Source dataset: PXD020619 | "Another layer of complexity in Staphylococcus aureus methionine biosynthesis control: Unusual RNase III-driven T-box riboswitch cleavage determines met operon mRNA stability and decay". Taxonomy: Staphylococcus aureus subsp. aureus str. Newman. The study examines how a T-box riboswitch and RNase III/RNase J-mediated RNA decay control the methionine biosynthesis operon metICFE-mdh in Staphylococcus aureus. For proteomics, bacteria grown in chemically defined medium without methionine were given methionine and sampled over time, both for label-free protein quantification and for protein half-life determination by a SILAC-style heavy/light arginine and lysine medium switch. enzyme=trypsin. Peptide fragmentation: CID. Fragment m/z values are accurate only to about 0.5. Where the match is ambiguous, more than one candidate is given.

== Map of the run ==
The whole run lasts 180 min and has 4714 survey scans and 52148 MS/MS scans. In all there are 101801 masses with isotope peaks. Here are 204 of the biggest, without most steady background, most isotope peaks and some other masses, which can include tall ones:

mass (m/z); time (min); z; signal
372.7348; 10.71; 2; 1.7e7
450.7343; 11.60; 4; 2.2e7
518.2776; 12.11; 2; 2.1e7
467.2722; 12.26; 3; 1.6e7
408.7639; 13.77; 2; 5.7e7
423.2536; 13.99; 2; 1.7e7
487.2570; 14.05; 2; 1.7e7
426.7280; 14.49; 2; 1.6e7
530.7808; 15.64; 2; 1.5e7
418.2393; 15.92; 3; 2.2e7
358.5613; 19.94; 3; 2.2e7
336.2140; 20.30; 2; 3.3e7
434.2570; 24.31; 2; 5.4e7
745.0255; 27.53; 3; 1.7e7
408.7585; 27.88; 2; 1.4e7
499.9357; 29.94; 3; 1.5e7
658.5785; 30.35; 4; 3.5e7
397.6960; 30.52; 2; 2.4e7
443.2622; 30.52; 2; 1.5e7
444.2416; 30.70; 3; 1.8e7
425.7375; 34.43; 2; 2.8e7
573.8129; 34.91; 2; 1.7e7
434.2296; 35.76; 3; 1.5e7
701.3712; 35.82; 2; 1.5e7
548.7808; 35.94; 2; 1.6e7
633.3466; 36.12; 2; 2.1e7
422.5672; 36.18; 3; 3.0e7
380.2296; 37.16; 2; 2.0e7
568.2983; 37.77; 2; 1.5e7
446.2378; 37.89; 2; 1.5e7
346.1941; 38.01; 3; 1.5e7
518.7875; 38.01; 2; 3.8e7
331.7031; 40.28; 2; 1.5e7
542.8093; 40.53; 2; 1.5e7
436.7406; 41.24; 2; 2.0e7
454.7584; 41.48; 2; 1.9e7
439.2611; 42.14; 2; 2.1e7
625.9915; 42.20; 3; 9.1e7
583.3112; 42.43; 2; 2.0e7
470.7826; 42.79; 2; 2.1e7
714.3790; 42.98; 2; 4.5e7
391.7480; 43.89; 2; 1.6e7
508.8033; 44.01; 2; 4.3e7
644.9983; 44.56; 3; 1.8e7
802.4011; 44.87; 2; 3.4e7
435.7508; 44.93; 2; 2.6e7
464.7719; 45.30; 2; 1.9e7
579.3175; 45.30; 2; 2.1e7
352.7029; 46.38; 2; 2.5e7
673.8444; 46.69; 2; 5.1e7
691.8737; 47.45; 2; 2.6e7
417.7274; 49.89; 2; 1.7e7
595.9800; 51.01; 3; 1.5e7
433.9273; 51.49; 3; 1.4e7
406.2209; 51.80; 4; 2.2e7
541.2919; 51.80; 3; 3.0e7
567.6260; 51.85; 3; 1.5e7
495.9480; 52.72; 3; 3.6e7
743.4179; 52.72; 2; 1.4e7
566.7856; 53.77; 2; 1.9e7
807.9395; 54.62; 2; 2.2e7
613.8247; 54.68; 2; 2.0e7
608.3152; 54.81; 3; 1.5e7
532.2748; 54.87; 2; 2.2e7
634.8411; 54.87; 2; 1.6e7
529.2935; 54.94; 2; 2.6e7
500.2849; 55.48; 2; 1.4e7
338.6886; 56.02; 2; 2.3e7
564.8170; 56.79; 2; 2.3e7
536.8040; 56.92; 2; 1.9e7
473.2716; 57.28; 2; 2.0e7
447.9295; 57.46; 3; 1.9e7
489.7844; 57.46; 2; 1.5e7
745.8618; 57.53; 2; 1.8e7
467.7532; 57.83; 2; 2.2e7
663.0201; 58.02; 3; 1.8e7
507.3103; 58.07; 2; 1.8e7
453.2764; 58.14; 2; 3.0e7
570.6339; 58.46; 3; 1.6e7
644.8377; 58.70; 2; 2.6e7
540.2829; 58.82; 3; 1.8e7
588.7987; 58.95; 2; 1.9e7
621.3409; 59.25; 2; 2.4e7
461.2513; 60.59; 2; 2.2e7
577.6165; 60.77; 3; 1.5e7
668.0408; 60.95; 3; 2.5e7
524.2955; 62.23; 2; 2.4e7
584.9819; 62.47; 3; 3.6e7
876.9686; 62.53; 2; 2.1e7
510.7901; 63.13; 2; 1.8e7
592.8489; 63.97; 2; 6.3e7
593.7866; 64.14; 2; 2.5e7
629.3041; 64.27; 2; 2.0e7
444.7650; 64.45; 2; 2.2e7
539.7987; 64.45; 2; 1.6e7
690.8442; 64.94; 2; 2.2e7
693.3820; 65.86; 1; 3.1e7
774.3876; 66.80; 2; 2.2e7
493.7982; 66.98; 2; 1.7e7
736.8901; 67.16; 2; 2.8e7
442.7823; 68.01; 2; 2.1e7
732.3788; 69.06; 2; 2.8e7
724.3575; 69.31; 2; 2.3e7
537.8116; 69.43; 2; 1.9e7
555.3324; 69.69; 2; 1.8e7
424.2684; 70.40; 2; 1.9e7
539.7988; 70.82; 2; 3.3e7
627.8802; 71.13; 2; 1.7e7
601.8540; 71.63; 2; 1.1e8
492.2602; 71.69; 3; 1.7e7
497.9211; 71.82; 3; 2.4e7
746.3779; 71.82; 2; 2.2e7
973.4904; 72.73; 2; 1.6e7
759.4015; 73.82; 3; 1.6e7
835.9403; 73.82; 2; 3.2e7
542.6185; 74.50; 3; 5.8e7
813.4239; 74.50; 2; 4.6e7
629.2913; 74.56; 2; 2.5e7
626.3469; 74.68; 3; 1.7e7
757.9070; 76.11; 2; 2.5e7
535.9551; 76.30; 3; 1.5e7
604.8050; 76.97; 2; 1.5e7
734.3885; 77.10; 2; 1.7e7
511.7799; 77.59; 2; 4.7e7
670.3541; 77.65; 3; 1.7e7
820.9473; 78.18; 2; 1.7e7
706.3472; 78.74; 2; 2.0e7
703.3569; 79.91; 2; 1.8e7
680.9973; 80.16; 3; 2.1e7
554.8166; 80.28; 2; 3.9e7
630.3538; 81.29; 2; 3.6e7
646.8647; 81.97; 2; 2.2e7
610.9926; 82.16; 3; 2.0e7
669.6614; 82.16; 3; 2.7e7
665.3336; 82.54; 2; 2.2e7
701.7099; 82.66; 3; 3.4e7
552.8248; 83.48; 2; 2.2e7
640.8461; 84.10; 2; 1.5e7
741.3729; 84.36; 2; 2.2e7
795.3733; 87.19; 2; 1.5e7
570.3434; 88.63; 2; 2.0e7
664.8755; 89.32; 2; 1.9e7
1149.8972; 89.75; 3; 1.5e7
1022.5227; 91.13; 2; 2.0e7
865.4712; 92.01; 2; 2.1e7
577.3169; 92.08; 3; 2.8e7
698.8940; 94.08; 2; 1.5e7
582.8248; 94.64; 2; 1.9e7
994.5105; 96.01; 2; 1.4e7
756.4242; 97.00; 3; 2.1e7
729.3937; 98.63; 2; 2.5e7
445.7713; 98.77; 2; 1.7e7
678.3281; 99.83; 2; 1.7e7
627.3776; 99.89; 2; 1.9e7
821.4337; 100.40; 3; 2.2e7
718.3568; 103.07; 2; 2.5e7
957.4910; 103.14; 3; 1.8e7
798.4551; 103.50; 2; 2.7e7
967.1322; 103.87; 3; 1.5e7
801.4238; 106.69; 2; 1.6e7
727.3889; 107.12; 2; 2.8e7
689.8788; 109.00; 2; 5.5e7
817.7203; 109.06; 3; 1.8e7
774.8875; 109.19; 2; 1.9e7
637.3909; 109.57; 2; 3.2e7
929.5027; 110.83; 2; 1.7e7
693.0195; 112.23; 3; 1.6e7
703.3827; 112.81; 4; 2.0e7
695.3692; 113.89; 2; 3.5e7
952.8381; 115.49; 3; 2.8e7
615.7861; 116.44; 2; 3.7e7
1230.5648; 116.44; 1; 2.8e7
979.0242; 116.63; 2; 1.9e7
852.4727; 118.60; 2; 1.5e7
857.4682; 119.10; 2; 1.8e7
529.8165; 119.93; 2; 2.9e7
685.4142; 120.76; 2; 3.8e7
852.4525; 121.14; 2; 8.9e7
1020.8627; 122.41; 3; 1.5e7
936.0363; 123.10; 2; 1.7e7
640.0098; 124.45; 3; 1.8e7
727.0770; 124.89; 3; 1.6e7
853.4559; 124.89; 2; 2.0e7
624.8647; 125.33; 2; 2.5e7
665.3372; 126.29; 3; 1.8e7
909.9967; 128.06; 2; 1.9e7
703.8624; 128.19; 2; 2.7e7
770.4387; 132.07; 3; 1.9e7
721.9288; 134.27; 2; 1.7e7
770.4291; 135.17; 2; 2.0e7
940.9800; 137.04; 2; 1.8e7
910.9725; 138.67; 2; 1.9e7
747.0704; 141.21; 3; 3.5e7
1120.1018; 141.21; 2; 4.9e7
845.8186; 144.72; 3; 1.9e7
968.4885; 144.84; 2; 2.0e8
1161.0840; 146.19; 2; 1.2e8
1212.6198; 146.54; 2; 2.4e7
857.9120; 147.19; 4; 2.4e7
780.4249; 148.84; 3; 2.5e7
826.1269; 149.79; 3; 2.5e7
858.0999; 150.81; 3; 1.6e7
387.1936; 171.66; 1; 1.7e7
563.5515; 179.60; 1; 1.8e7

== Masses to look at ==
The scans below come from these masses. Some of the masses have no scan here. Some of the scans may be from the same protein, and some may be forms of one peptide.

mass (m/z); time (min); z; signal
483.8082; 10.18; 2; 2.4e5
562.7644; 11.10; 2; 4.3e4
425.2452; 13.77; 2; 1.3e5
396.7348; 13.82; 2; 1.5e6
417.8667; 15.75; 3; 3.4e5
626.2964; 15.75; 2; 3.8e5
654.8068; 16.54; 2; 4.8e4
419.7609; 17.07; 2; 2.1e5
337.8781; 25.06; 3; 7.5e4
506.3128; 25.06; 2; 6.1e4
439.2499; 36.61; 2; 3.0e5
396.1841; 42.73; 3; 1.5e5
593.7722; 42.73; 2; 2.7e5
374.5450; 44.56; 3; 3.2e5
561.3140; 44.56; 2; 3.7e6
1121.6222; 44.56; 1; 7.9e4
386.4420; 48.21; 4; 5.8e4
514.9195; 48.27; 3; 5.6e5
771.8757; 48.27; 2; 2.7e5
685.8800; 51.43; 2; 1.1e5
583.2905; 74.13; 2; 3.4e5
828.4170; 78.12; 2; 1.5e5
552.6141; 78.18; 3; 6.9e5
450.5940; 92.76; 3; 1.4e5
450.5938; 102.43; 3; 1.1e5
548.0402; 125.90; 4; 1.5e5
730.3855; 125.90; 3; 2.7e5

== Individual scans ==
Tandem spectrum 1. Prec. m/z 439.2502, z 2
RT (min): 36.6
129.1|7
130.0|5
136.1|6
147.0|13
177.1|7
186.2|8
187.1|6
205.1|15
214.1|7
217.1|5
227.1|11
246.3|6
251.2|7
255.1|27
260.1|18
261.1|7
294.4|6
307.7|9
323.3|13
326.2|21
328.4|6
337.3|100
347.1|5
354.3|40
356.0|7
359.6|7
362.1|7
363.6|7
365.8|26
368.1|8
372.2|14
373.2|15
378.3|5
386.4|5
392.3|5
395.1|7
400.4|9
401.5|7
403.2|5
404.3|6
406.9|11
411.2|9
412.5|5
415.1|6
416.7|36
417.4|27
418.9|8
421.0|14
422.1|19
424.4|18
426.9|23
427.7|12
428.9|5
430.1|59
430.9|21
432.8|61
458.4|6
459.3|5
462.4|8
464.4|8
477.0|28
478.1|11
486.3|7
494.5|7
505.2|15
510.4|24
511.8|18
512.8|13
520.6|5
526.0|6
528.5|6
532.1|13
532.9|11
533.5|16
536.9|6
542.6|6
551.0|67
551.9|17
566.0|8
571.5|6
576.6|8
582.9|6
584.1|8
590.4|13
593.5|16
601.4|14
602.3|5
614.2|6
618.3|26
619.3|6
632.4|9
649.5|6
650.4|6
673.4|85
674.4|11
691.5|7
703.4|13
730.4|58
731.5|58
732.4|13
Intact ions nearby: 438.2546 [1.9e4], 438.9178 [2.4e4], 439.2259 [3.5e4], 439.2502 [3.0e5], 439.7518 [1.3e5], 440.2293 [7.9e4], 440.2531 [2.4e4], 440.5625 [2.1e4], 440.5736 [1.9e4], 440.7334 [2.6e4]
Peptide matches:
1. FGYHIIK (prob. 99%)
Protein: Foldase protein PrsA (prsA, A6QI23)
Matched peaks: 337.3 [y5²⁺] | 673.4 [y5] | 430.1 [precursor-H2O²⁺] | 730.4 [y6] | 618.3 [b5] | 365.8 [y6²⁺] | 510.4 [y4] | 260.1 [y2] | 373.2 [y3] | 205.1 [b2] | 505.2 [b4] | 147.0 [y1] | 674.4 [y5+i] | 368.1 [b3] | 177.1 [a2] | 129.1 [y1-H2O] | 136.1 [immonium Y] | 619.3 [b5+i]

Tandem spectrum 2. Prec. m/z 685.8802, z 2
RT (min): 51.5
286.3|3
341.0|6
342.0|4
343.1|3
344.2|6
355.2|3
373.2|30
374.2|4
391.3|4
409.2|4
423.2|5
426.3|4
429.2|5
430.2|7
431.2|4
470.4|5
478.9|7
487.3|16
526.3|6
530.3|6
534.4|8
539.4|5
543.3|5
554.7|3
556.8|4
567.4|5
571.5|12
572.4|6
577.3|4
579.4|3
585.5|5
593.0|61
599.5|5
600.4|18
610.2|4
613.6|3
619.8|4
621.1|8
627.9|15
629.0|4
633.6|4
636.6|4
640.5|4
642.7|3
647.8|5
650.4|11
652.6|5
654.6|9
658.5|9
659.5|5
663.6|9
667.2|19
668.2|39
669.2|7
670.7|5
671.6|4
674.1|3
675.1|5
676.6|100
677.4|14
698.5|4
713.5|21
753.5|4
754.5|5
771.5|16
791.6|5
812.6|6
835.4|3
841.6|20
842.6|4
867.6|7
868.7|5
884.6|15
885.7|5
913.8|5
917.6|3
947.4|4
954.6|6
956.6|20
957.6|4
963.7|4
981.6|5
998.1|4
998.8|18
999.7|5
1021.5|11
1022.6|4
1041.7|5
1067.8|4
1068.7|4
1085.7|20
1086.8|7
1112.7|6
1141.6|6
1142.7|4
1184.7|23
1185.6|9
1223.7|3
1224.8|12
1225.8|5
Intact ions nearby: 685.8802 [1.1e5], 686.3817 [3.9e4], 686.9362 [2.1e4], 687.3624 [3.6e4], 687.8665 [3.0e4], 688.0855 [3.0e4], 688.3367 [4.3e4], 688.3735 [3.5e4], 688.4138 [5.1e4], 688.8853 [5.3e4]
Peptide matches:
1. SVVEDKILNPEK (prob. 99%)
Protein: Foldase protein PrsA (prsA, A6QI23)
Matched peaks: 676.6 [precursor-H2O²⁺] | 593.0 [y10²⁺] | 373.2 [y3] | 1184.7 [y10] | 713.5 [y6] | 1085.7 [y9] | 841.6 [y7] | 956.6 [y8] | 600.4 [y5] | 771.5 [b7] | 487.3 [y4] | 884.6 [b8] | 1224.8 [b11] | 1185.6 [y10+i] | 658.5 [b6] | 534.4 [y9-H2O²⁺] | 867.6 [b8-NH3] | 1086.8 [y9+i] | 530.3 [b5] | 885.7 [b8+i] | 981.6 [b9-NH3] | 868.7 [b8-NH3+i] | 659.5 [b6+i] | 754.5 [b7-NH3] | 1225.8 [b11+i] | 374.2 [y3+i] | 957.6 [y8+i] | 753.5 [b7-H2O] | 842.6 [y7+i] | 640.5 [b6-H2O] | 286.3 [b3]

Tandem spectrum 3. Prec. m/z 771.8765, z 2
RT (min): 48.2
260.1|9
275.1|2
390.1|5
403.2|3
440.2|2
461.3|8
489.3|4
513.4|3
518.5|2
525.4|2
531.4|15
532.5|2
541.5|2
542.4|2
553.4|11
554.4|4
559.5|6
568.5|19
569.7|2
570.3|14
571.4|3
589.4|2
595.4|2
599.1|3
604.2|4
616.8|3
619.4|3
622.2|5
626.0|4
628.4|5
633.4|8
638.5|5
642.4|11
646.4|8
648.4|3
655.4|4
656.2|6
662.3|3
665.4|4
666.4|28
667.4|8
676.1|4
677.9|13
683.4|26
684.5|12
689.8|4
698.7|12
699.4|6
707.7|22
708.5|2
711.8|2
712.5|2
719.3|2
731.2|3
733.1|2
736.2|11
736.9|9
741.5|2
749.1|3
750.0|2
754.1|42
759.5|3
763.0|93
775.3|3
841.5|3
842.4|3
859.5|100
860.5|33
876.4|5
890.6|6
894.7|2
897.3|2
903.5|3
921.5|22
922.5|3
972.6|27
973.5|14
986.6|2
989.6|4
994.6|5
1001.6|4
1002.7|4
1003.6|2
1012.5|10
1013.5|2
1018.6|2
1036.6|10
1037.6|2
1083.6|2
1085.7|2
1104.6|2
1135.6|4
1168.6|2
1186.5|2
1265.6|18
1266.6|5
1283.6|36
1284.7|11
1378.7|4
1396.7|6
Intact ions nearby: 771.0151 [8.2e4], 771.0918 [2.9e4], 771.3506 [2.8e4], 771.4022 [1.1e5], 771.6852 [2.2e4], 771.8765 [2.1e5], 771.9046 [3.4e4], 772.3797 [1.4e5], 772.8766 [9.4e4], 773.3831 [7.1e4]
Peptide matches:
1. EYDVDFKDRDIK (prob. 99%)
Protein: Foldase protein PrsA (prsA, A6QI23)
Matched peaks: 763.0 [precursor-H2O²⁺] | 1283.6 [b10] | 921.5 [y7] | 707.7 [y11²⁺] | 568.5 [y9²⁺] | 1265.6 [b10-H2O] | 531.4 [y4] | 1284.7 [b10+i] | 642.4 [b10²⁺] | 1012.5 [b8] | 1036.6 [y8] | 260.1 [y2] | 461.3 [y7²⁺] | 646.4 [y5] | 628.4 [y5-H2O] | 390.1 [b3-H2O] | 489.3 [b4-H2O] | 1378.7 [b11-H2O] | 604.2 [b5-H2O] | 1135.6 [y9] | 903.5 [y7-H2O] | 513.4 [y4-H2O] | 922.5 [y7+i] | 532.5 [y4+i] | 1037.6 [y8+i] | 1018.6 [y8-H2O] | 275.1 [b2-H2O] | 1013.5 [b8+i] | 1168.6 [b9]

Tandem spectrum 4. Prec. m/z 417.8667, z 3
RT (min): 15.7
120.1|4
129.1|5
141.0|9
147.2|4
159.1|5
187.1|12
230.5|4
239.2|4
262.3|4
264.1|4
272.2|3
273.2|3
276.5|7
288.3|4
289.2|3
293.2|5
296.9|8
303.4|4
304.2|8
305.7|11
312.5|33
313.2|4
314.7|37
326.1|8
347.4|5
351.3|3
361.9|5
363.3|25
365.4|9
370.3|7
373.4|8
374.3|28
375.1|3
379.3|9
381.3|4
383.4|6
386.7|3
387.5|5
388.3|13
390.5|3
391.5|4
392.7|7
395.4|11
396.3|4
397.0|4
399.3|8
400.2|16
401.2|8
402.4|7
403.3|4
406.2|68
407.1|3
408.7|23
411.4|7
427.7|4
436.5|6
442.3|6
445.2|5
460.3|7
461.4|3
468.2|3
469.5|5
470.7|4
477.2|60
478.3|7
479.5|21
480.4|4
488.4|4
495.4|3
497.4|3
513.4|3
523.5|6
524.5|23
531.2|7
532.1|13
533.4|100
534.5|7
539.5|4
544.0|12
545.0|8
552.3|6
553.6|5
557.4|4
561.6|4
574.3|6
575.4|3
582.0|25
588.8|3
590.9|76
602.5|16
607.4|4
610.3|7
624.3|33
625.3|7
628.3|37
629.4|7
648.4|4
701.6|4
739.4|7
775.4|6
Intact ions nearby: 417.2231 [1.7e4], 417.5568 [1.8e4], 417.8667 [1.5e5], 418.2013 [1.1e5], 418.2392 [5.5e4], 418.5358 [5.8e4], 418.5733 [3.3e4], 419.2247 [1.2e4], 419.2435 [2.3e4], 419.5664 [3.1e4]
Peptide matches:
1. ADKPTDFNSEK (prob. 99%)
Protein: Foldase protein PrsA (prsA, A6QI23)
Matched peaks: 533.4 [y9²⁺] | 590.9 [y10²⁺] | 477.2 [y4] | 314.7 [b6²⁺] | 628.3 [b6] | 312.5 [y5²⁺] | 624.3 [y5] | 582.0 [y10-H2O²⁺] | 363.3 [y3] | 388.3 [b7²⁺] | 187.1 [b2] | 305.7 [b6-H2O²⁺] | 379.3 [b7-H2O²⁺] | 478.3 [y4+i] | 629.4 [b6+i] | 625.3 [y5+i] | 739.4 [y6] | 775.4 [b7] | 159.1 [a2] | 147.2 [y1] | 120.1 [immonium F]

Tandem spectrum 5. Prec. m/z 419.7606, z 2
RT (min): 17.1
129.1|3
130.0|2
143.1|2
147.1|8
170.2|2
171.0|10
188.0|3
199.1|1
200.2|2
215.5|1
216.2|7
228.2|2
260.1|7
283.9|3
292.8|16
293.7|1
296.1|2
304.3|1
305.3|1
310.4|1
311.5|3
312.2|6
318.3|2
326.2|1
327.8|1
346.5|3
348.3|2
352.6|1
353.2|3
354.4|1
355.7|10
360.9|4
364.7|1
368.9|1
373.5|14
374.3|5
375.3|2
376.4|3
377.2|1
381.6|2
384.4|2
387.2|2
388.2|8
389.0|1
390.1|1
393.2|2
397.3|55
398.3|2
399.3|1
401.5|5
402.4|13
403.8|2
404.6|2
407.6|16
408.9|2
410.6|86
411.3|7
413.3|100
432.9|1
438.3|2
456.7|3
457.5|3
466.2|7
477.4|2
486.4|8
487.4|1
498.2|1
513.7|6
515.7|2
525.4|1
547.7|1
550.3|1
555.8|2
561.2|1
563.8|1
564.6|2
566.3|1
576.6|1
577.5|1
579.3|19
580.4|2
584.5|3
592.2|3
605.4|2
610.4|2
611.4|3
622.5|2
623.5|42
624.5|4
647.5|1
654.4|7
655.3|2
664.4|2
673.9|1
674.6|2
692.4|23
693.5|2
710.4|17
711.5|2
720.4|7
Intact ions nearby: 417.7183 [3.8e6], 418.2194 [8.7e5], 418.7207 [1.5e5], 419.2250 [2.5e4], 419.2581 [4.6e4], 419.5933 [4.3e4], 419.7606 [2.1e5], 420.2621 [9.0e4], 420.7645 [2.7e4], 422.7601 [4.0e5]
Peptide matches:
1. [Carbamidomethyl]-ASHILIK (prob. 80%)
Protein: Foldase protein PrsA (prsA, A6QI23), if the peptide is right
Matched peaks: 410.6 [precursor-H2O²⁺] | 623.5 [y5] | 692.4 [b6] | 579.3 [b5] | 710.4 [y6] | 373.5 [y3] | 355.7 [y6²⁺] | 486.4 [y4] | 147.1 [y1] | 260.1 [y2] | 466.2 [b4] | 216.2 [b2] | 312.2 [y5²⁺] | 374.3 [y3+i] | 624.5 [y5+i] | 353.2 [b3] | 580.4 [b5+i] | 693.5 [b6+i] | 711.5 [y6+i] | 487.4 [y4+i]

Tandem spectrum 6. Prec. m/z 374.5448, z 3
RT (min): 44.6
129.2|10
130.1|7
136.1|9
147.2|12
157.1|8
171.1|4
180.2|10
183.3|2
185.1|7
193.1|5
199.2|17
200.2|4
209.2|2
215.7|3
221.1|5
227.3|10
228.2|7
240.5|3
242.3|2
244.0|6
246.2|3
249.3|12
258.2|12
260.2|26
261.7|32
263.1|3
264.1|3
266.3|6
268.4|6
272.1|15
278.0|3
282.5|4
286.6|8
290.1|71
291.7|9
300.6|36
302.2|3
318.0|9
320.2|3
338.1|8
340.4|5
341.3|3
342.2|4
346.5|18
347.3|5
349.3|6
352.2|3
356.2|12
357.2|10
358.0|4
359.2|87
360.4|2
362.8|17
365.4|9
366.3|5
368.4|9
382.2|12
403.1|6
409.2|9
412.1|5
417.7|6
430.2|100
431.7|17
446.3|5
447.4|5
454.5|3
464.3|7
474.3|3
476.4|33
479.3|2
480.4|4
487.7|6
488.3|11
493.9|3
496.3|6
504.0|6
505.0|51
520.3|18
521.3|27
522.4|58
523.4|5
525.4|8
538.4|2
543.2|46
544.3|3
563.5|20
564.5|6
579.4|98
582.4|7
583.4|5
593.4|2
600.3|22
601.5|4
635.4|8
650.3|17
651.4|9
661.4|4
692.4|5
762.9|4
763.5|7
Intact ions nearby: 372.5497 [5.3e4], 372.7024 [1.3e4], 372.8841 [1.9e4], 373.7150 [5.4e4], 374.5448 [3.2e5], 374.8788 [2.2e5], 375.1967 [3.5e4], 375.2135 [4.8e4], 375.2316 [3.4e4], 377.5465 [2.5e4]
Peptide matches:
1. KDGELGYVLK (prob. 99%)
Protein: Foldase protein PrsA (prsA, A6QI23)
Matched peaks: 430.2 [b4] | 579.4 [y5] | 359.2 [y3] | 290.1 [y5²⁺] | 522.4 [y4] | 543.2 [b5] | 300.6 [b6²⁺] | 261.7 [y4²⁺] | 260.2 [y2] | 600.3 [b6] | 431.7 [b8²⁺] | 272.1 [b5²⁺] | 382.2 [b7²⁺] | 147.2 [y1] | 488.3 [b9²⁺ or y9-H2O²⁺] | 129.2 [y1-H2O] | 180.2 [y3²⁺] | 291.7 [b6-H2O²⁺] | 136.1 [immonium Y] | 244.0 [b2] | 412.1 [b4-H2O] | 523.4 [y4+i] | 692.4 [y6] | 601.5 [b6+i] | 544.3 [b5+i] | 360.4 [y3+i]

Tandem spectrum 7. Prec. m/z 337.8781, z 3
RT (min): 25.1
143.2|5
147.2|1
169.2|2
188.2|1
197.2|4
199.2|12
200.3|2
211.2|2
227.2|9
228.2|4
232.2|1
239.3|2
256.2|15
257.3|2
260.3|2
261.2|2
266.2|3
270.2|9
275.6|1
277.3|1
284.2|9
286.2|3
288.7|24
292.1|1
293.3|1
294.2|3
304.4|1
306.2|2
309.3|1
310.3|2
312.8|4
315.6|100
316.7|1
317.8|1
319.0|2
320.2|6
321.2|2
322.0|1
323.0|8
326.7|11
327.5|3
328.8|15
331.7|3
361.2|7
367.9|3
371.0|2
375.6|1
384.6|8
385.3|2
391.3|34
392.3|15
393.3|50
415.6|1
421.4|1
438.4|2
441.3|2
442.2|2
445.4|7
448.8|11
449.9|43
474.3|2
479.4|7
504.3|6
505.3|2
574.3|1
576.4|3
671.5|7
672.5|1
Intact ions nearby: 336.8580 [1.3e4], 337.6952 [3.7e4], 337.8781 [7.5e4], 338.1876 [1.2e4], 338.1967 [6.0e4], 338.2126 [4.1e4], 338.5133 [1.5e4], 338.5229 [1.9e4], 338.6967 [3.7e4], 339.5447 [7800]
Peptide matches:
1. ILNPEK[Carbamidomethyl]LK (prob. 85%)
2. ILNPE[Carbamidomethyl]KLK (prob. 5%)
Too few site-determining ions to place the modification firmly.
Protein: Foldase protein PrsA (prsA, A6QI23)
Matched peaks, assuming the first: 393.3 [y6²⁺] | 449.9 [y7²⁺] | 199.2 [a2] | 227.2 [b2] | 284.2 [b5²⁺] | 445.4 [y3] | 671.5 [y5] | 672.5 [y5+i]

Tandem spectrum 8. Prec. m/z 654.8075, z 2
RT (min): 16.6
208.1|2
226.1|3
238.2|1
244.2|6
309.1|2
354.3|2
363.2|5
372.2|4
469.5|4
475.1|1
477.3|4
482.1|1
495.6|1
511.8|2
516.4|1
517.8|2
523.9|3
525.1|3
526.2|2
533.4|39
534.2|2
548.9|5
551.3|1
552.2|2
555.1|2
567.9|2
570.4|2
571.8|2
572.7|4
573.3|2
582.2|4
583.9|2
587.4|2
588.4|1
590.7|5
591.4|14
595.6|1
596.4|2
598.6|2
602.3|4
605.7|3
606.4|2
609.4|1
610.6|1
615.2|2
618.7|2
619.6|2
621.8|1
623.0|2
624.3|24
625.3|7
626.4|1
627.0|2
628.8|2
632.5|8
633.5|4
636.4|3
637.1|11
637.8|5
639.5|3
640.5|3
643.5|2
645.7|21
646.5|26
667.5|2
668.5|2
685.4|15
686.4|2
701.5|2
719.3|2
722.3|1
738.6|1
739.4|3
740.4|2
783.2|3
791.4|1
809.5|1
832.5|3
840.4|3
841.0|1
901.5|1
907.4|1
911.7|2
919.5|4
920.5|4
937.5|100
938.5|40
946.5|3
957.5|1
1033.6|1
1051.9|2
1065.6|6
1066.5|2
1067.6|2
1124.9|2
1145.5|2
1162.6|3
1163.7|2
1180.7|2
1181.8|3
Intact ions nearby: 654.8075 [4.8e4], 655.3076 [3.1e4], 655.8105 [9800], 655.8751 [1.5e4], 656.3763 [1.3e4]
Relative to scan 4, the neutral mass is about 57.02 Da heavier. The peaks in common include scan 4's y3, y4, y5, y6 and y9²⁺. Moved by the same mass: scan 4's b2 to 244.2, b6 to 685.4, b7 to 832.5.
Peptide matches:
1. [Carbamidomethyl]-ADKPTDFNSEK (prob. 85%)
Protein: Foldase protein PrsA (prsA, A6QI23)
Matched peaks: 937.5 [y8] | 938.5 [y8+i] | 533.4 [y9²⁺] | 624.3 [y5] | 645.7 [precursor-H2O²⁺] | 685.4 [b6] | 625.3 [y5+i] | 244.2 [b2] | 1065.6 [y9] | 363.2 [y3] | 919.5 [y8-H2O] | 372.2 [b3] | 477.3 [y4] | 739.4 [y6] | 832.5 [b7] | 840.4 [y7] | 946.5 [b8] | 226.1 [b2-H2O] | 686.4 [b6+i] | 354.3 [b3-H2O] | 1145.5 [b10-NH3] | 740.4 [y6+i] | 1066.5 [y9+i]

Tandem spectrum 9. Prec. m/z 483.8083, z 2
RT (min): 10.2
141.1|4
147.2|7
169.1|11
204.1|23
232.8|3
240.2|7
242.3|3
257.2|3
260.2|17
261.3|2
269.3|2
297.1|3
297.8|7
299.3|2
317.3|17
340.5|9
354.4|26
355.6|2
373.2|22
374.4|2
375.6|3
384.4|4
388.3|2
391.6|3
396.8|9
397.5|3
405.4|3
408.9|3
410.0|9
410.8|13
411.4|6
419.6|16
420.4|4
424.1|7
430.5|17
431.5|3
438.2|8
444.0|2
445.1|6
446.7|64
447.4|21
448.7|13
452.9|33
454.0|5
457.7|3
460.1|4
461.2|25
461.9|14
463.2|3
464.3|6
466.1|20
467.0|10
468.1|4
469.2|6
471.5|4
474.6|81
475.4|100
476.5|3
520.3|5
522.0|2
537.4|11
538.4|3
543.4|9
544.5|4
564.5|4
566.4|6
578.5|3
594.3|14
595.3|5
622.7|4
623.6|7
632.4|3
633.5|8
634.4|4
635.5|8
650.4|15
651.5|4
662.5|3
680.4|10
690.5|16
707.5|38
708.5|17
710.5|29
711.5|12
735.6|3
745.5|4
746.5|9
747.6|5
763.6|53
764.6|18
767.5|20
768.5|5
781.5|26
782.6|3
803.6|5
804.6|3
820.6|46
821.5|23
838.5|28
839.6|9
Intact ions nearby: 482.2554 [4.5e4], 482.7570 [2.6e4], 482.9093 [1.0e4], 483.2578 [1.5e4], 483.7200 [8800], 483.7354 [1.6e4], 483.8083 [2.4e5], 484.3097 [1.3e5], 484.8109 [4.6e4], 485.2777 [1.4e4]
Peptide matches: no reliable match

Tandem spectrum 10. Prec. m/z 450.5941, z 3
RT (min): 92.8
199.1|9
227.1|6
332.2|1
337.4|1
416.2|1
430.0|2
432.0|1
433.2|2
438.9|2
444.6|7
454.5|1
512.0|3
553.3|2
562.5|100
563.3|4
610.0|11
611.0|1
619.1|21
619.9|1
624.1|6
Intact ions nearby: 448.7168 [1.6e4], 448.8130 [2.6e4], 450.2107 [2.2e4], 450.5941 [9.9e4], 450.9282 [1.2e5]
Peptide matches:
1. LLTDAYK[Carbamidomethyl]DLLK (prob. 45%)
2. LLTDAYKD[Carbamidomethyl]LLK (prob. 15%)
3. LLTDAYKDLLK[Carbamidomethyl] (prob. 5%)
4. LLTD[Carbamidomethyl]AYKDLLK (prob. 5%)
Too few site-determining ions to place the modification firmly.
Protein: Foldase protein PrsA (prsA, A6QI23), if the peptide is right
Matched peaks, assuming the first: 562.5 [y9²⁺] | 619.1 [y10²⁺] | 610.0 [y10-H2O²⁺] | 199.1 [a2] | 444.6 [precursor-H2O³⁺] | 227.1 [b2] | 512.0 [y8²⁺]

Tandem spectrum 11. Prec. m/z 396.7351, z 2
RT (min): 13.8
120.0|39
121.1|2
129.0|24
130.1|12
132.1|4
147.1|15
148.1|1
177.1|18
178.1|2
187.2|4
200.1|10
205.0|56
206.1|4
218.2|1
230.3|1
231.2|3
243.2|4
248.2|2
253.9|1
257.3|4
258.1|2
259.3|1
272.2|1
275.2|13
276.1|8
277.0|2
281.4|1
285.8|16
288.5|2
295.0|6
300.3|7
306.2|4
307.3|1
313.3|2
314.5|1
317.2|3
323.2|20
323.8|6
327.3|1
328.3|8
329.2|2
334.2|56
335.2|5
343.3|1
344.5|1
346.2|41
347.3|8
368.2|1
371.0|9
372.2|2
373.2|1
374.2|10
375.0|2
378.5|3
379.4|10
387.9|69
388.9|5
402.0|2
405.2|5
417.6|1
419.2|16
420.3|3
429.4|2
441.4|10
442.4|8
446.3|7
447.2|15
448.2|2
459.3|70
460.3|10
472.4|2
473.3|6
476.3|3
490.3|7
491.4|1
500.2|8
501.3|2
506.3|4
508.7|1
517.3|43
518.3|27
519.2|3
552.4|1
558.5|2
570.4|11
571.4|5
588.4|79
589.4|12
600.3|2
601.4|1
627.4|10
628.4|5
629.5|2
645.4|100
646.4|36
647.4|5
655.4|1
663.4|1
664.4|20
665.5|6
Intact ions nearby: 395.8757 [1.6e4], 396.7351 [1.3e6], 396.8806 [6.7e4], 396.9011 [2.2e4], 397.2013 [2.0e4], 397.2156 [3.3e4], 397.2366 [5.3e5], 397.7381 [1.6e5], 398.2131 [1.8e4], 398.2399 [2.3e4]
Peptide matches:
1. FGEIAKK (prob. 99%)
Protein: Foldase protein PrsA (prsA, A6QI23)
Matched peaks: 645.4 [y6] | 588.4 [y5] | 459.3 [y4] | 387.9 [precursor-H2O²⁺] | 205.0 [b2] | 334.2 [b3] | 346.2 [y3] | 518.3 [b5] | 129.0 [y1-H2O] | 323.2 [y6²⁺] | 177.1 [a2] | 147.1 [y1] | 447.2 [b4] | 275.2 [y2] | 589.4 [y5+i] | 570.4 [y5-H2O] | 460.3 [y4+i] | 627.4 [y6-H2O] | 500.2 [b5-H2O] | 328.3 [y3-H2O] | 490.3 [a5] | 306.2 [a3] | 187.2 [b2-H2O] | 257.3 [y2-H2O] | 519.2 [b5+i] | 448.2 [b4+i] | 501.3 [b5-H2O+i]

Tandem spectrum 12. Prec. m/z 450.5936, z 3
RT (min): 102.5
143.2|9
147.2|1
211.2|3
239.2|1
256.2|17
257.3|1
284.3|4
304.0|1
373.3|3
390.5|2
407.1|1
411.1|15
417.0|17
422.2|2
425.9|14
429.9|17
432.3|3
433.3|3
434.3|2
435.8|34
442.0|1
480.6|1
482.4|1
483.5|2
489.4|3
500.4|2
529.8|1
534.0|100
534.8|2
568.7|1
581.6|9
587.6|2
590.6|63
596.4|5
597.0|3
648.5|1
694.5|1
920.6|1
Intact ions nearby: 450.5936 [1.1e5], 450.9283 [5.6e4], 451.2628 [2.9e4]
Peptide matches:
1. [Carbamidomethyl]-LLTDAYKDLLK (prob. 85%)
Protein: Foldase protein PrsA (prsA, A6QI23)
Matched peaks: 534.0 [y9²⁺] | 590.6 [y10²⁺] | 417.0 [y7-H2O²⁺] | 256.2 [a2] | 425.9 [y7²⁺] | 581.6 [y10-H2O²⁺] | 143.2 [a1] | 284.3 [b2] | 373.3 [y3] | 489.4 [b8²⁺]

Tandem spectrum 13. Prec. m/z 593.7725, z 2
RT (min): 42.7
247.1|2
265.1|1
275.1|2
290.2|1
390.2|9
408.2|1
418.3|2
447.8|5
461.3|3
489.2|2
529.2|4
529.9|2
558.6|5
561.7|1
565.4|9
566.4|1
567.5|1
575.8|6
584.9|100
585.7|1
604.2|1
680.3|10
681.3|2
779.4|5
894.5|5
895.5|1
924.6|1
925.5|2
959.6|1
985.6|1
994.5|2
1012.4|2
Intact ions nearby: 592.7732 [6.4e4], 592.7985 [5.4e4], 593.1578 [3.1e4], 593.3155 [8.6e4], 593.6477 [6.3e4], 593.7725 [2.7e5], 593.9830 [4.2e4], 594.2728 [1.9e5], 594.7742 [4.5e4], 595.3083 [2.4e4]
Compared with scan 3, the neutral mass is about 356.21 Da lighter. Recurring here: scan 3's b8. Shifted by that mass, divided by the ion's charge: that scan's y5 to 290.2 (y2 here), y7 to 565.4 (y4 here), y8 to 680.3 (y5 here), y9 to 779.4 (y6 here), y11²⁺ to 529.2 (y8²⁺ here).
Peptide matches:
1. EYDVDFKDR (prob. 99%)
Protein: Foldase protein PrsA (prsA, A6QI23)
Matched peaks: 584.9 [precursor-H2O²⁺] | 680.3 [y5] | 565.4 [y4] | 390.2 [b3-H2O or y6²⁺] | 779.4 [y6] | 894.5 [y7] | 447.8 [y7²⁺] | 529.2 [y8²⁺] | 681.3 [y5+i] | 418.3 [y3] | 489.2 [b4-H2O] | 994.5 [b8-H2O] | 1012.4 [b8] | 566.4 [y4+i] | 895.5 [y7+i] | 408.2 [b3] | 290.2 [y2]

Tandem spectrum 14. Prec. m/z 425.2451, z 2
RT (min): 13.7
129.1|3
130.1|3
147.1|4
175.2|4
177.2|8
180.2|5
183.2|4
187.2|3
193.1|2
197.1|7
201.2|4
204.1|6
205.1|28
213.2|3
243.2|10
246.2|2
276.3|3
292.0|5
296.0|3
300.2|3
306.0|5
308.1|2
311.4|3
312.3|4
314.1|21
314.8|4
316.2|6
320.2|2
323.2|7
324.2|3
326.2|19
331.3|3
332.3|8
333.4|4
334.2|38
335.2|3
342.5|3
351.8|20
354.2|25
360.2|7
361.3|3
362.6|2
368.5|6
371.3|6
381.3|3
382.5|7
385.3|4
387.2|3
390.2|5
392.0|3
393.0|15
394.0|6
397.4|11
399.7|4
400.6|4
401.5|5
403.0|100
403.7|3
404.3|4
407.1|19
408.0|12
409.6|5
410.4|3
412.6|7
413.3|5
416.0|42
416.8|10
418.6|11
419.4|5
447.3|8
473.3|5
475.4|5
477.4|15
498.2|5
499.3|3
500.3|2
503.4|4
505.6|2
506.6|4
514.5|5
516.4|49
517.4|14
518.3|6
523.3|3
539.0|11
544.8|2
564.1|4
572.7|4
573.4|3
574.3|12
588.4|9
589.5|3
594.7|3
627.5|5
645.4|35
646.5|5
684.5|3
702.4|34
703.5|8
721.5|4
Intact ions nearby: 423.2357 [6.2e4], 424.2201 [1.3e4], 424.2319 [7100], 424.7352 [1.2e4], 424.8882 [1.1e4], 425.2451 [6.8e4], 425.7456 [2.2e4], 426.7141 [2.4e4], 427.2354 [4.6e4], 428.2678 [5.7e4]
Against scan 11, the neutral mass is about 57.02 Da heavier. The peaks in common include scan 11's b2, b3, b4 and y1. Shifted by that mass, divided by the ion's charge: scan 11's y2 to 332.3, y4 to 516.4, y5 to 645.4, y6 to 702.4, y6²⁺ to 351.8.
Peptide matches:
1. FGEIAK[Carbamidomethyl]K (prob. 75%)
Protein: Foldase protein PrsA (prsA, A6QI23), if the peptide is right
Matched peaks: 516.4 [y4] | 416.0 [precursor-H2O²⁺] | 334.2 [b3] | 645.4 [y5] | 702.4 [y6] | 205.1 [b2] | 351.8 [y6²⁺] | 517.4 [y4+i] | 332.3 [y2] | 447.3 [b4] | 177.2 [a2] | 316.2 [b3-H2O] | 627.5 [y5-H2O] | 646.5 [y5+i] | 147.1 [y1] | 385.3 [y3-H2O] | 129.1 [y1-H2O] | 187.2 [b2-H2O]

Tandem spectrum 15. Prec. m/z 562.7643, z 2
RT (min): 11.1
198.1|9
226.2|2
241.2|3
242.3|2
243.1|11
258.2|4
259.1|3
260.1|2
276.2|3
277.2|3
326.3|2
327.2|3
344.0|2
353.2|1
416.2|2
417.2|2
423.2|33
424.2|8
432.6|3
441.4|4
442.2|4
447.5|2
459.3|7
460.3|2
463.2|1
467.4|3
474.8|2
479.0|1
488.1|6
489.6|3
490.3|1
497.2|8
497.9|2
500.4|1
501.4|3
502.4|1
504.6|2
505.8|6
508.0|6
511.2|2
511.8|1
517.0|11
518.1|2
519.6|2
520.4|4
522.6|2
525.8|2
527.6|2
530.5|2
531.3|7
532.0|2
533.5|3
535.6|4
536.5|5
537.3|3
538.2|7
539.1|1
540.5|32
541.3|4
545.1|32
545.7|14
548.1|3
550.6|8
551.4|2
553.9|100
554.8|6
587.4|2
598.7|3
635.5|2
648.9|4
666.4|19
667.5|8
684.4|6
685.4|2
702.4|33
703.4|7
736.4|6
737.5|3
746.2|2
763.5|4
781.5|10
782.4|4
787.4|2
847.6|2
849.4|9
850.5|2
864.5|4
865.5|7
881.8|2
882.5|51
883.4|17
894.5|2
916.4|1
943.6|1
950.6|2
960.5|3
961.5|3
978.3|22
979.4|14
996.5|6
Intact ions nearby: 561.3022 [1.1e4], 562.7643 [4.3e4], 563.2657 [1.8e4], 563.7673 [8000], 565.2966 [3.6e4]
Peptide matches:
1. [Carbamidomethyl]-GQTDKDFEK (prob. 80%)
Protein: Foldase protein PrsA (prsA, A6QI23), if the peptide is right
Matched peaks: 553.9 [precursor-H2O²⁺] | 882.5 [y7] | 423.2 [y3] | 702.4 [b6] | 978.3 [b8] | 666.4 [y5] | 883.4 [y7+i] | 979.4 [b8+i] | 243.1 [b2] | 781.5 [y6] | 849.4 [b7] | 424.2 [y3+i] | 667.5 [y5+i] | 703.4 [b6+i] | 538.2 [y4] | 865.5 [y7-NH3] | 459.3 [b4] | 505.8 [y8²⁺] | 782.4 [y6+i] | 258.2 [y2-H2O] | 864.5 [y7-H2O] | 763.5 [y6-H2O] | 960.5 [b8-H2O] | 327.2 [b3-NH3] | 276.2 [y2] | 850.5 [b7+i] | 226.2 [b2-NH3] | 587.4 [b5] | 460.3 [b4+i] | 539.1 [y4+i]

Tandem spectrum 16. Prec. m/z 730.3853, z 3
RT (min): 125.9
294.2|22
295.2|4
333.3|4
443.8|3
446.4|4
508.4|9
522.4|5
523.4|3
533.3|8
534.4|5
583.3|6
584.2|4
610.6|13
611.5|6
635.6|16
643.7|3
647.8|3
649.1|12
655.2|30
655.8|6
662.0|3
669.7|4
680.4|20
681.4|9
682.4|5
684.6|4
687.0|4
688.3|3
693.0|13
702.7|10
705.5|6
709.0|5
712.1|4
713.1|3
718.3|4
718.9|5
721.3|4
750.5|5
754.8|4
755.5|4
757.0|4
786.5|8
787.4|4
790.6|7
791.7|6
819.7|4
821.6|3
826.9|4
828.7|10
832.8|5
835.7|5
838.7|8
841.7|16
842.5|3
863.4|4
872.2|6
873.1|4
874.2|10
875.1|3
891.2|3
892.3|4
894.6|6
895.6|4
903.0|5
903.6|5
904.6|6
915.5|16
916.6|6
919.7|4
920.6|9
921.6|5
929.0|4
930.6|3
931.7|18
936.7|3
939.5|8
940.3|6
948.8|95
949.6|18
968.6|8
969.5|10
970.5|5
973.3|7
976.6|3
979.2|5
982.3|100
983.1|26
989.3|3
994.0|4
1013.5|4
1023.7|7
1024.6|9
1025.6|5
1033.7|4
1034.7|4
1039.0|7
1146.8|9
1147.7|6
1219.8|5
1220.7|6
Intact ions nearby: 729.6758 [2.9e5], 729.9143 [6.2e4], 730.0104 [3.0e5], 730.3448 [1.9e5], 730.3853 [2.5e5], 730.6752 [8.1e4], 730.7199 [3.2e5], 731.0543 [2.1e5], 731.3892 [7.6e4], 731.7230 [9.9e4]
Peptide matches:
1. LLTDAYKDLLKEYDVDFK (prob. 99%)
Protein: Foldase protein PrsA (prsA, A6QI23)
Matched peaks: 982.3 [y16²⁺] | 948.8 [b16²⁺] | 655.2 [y16³⁺] | 294.2 [y2] | 931.7 [y15²⁺] | 841.7 [b14²⁺] | 635.6 [y10²⁺] | 915.5 [y7] | 693.0 [y11²⁺ or y17³⁺] | 874.2 [y14²⁺] | 702.7 [b12²⁺] | 508.4 [y4] | 920.6 [b8] | 1146.8 [b10] | 939.5 [b16-H2O²⁺] | 838.7 [y13²⁺] | 786.5 [y6] | 1147.7 [b10+i] | 916.6 [y7+i] | 921.6 [b8+i] | 757.0 [y12²⁺] | 1033.7 [b9] | 787.4 [y6+i]

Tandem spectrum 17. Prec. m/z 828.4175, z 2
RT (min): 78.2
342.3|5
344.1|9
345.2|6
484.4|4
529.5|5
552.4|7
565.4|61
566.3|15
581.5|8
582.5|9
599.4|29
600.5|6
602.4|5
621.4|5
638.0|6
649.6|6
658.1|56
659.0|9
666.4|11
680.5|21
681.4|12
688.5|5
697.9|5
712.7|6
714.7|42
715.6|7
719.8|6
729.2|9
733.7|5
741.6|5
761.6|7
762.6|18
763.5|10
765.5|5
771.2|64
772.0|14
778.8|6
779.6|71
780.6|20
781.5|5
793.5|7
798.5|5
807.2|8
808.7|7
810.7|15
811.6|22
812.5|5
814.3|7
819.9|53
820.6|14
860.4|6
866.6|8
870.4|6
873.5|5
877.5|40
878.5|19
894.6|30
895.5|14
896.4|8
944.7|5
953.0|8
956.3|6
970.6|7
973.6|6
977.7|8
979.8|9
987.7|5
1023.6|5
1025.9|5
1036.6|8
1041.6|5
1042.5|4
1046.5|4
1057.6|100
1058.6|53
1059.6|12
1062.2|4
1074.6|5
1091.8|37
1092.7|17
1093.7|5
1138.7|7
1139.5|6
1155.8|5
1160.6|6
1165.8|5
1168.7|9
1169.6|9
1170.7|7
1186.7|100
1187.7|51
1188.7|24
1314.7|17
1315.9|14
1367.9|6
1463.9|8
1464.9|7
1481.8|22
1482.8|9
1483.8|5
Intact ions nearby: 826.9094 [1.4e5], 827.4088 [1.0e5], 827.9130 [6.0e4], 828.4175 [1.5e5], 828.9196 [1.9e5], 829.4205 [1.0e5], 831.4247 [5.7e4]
Against scan 13, the neutral mass is about 469.29 Da heavier. Recurring here: scan 13's y4, y5, y6, y7 and y8²⁺. Moved by the same mass: that scan's b3 to 877.5 (b7 here), b8 to 1481.8 (b12 here).
Peptide matches:
1. DLLKEYDVDFKDR (prob. 99%)
Protein: Foldase protein PrsA (prsA, A6QI23)
Matched peaks: 1186.7 [y9] | 1057.6 [y8] | 779.6 [y6] | 771.2 [y12²⁺] | 565.4 [y4] | 658.1 [y10²⁺] | 819.9 [precursor-H2O²⁺] | 1058.6 [y8+i] | 1187.7 [y9+i] | 714.7 [y11²⁺] | 877.5 [b7] | 1091.8 [b9] | 894.6 [y7] | 599.4 [b5] | 1481.8 [b12] | 680.5 [y5] | 780.6 [y6+i] | 878.5 [b7+i] | 762.6 [b6] | 1092.7 [b9+i] | 1314.7 [y10] | 566.3 [y4+i] | 1315.9 [y10+i] | 895.5 [y7+i] | 681.4 [y5+i] | 763.5 [b6+i] | 1482.8 [b12+i] | 582.5 [b5-NH3] | 1169.6 [y9-NH3] | 581.5 [b5-H2O] | 1170.7 [y9-NH3+i] | 600.5 [b5+i] | 860.4 [b7-NH3] | 342.3 [b3] | 529.5 [y8²⁺] | 1074.6 [b9-NH3]

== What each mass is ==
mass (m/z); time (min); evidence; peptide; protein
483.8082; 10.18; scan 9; unknown; -
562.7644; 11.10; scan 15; [Carbamidomethyl]-GQTDKDFEK (uncertain); prsA, if the peptide is right
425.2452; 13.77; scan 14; FGEIAK[Carbamidomethyl]K (uncertain); prsA, if the peptide is right
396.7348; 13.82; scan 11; FGEIAKK; prsA
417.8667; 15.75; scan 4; ADKPTDFNSEK; prsA
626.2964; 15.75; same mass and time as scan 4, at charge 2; ADKPTDFNSEK; prsA
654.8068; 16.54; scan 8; [Carbamidomethyl]-ADKPTDFNSEK; prsA
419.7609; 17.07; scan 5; [Carbamidomethyl]-ASHILIK (uncertain); prsA, if the peptide is right
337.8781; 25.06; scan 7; ILNPEK[Carbamidomethyl]LK (site uncertain); prsA
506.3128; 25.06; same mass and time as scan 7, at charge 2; ILNPEK[Carbamidomethyl]LK (site uncertain); prsA
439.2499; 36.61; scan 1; FGYHIIK; prsA
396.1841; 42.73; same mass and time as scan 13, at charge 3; EYDVDFKDR; prsA
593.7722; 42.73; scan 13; EYDVDFKDR; prsA
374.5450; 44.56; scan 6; KDGELGYVLK; prsA
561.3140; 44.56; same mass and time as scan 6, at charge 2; KDGELGYVLK; prsA
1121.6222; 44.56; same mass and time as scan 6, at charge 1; KDGELGYVLK; prsA
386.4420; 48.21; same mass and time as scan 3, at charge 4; EYDVDFKDRDIK; prsA
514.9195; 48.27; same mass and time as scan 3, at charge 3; EYDVDFKDRDIK; prsA
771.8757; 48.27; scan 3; EYDVDFKDRDIK; prsA
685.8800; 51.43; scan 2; SVVEDKILNPEK; prsA
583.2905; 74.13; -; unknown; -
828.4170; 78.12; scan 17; DLLKEYDVDFKDR; prsA
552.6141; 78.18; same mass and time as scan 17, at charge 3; DLLKEYDVDFKDR; prsA
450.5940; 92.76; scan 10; LLTDAYK[Carbamidomethyl]DLLK (only a guess); prsA, if the peptide is right
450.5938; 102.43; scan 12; [Carbamidomethyl]-LLTDAYKDLLK; prsA
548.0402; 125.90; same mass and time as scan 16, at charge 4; LLTDAYKDLLKEYDVDFK; prsA
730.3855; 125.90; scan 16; LLTDAYKDLLKEYDVDFK; prsA

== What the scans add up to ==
- Scans 1, 2, 3, 4, 6, 7, 8, 11, 12, 13, 16 and 17: 11 peptides of Foldase protein PrsA (prsA, A6QI23). These scans cover residues 184-190, 200-209, 236-253 and 271-307 of its 320 residues. Scans 5, 10, 14 and 15 may belong here too.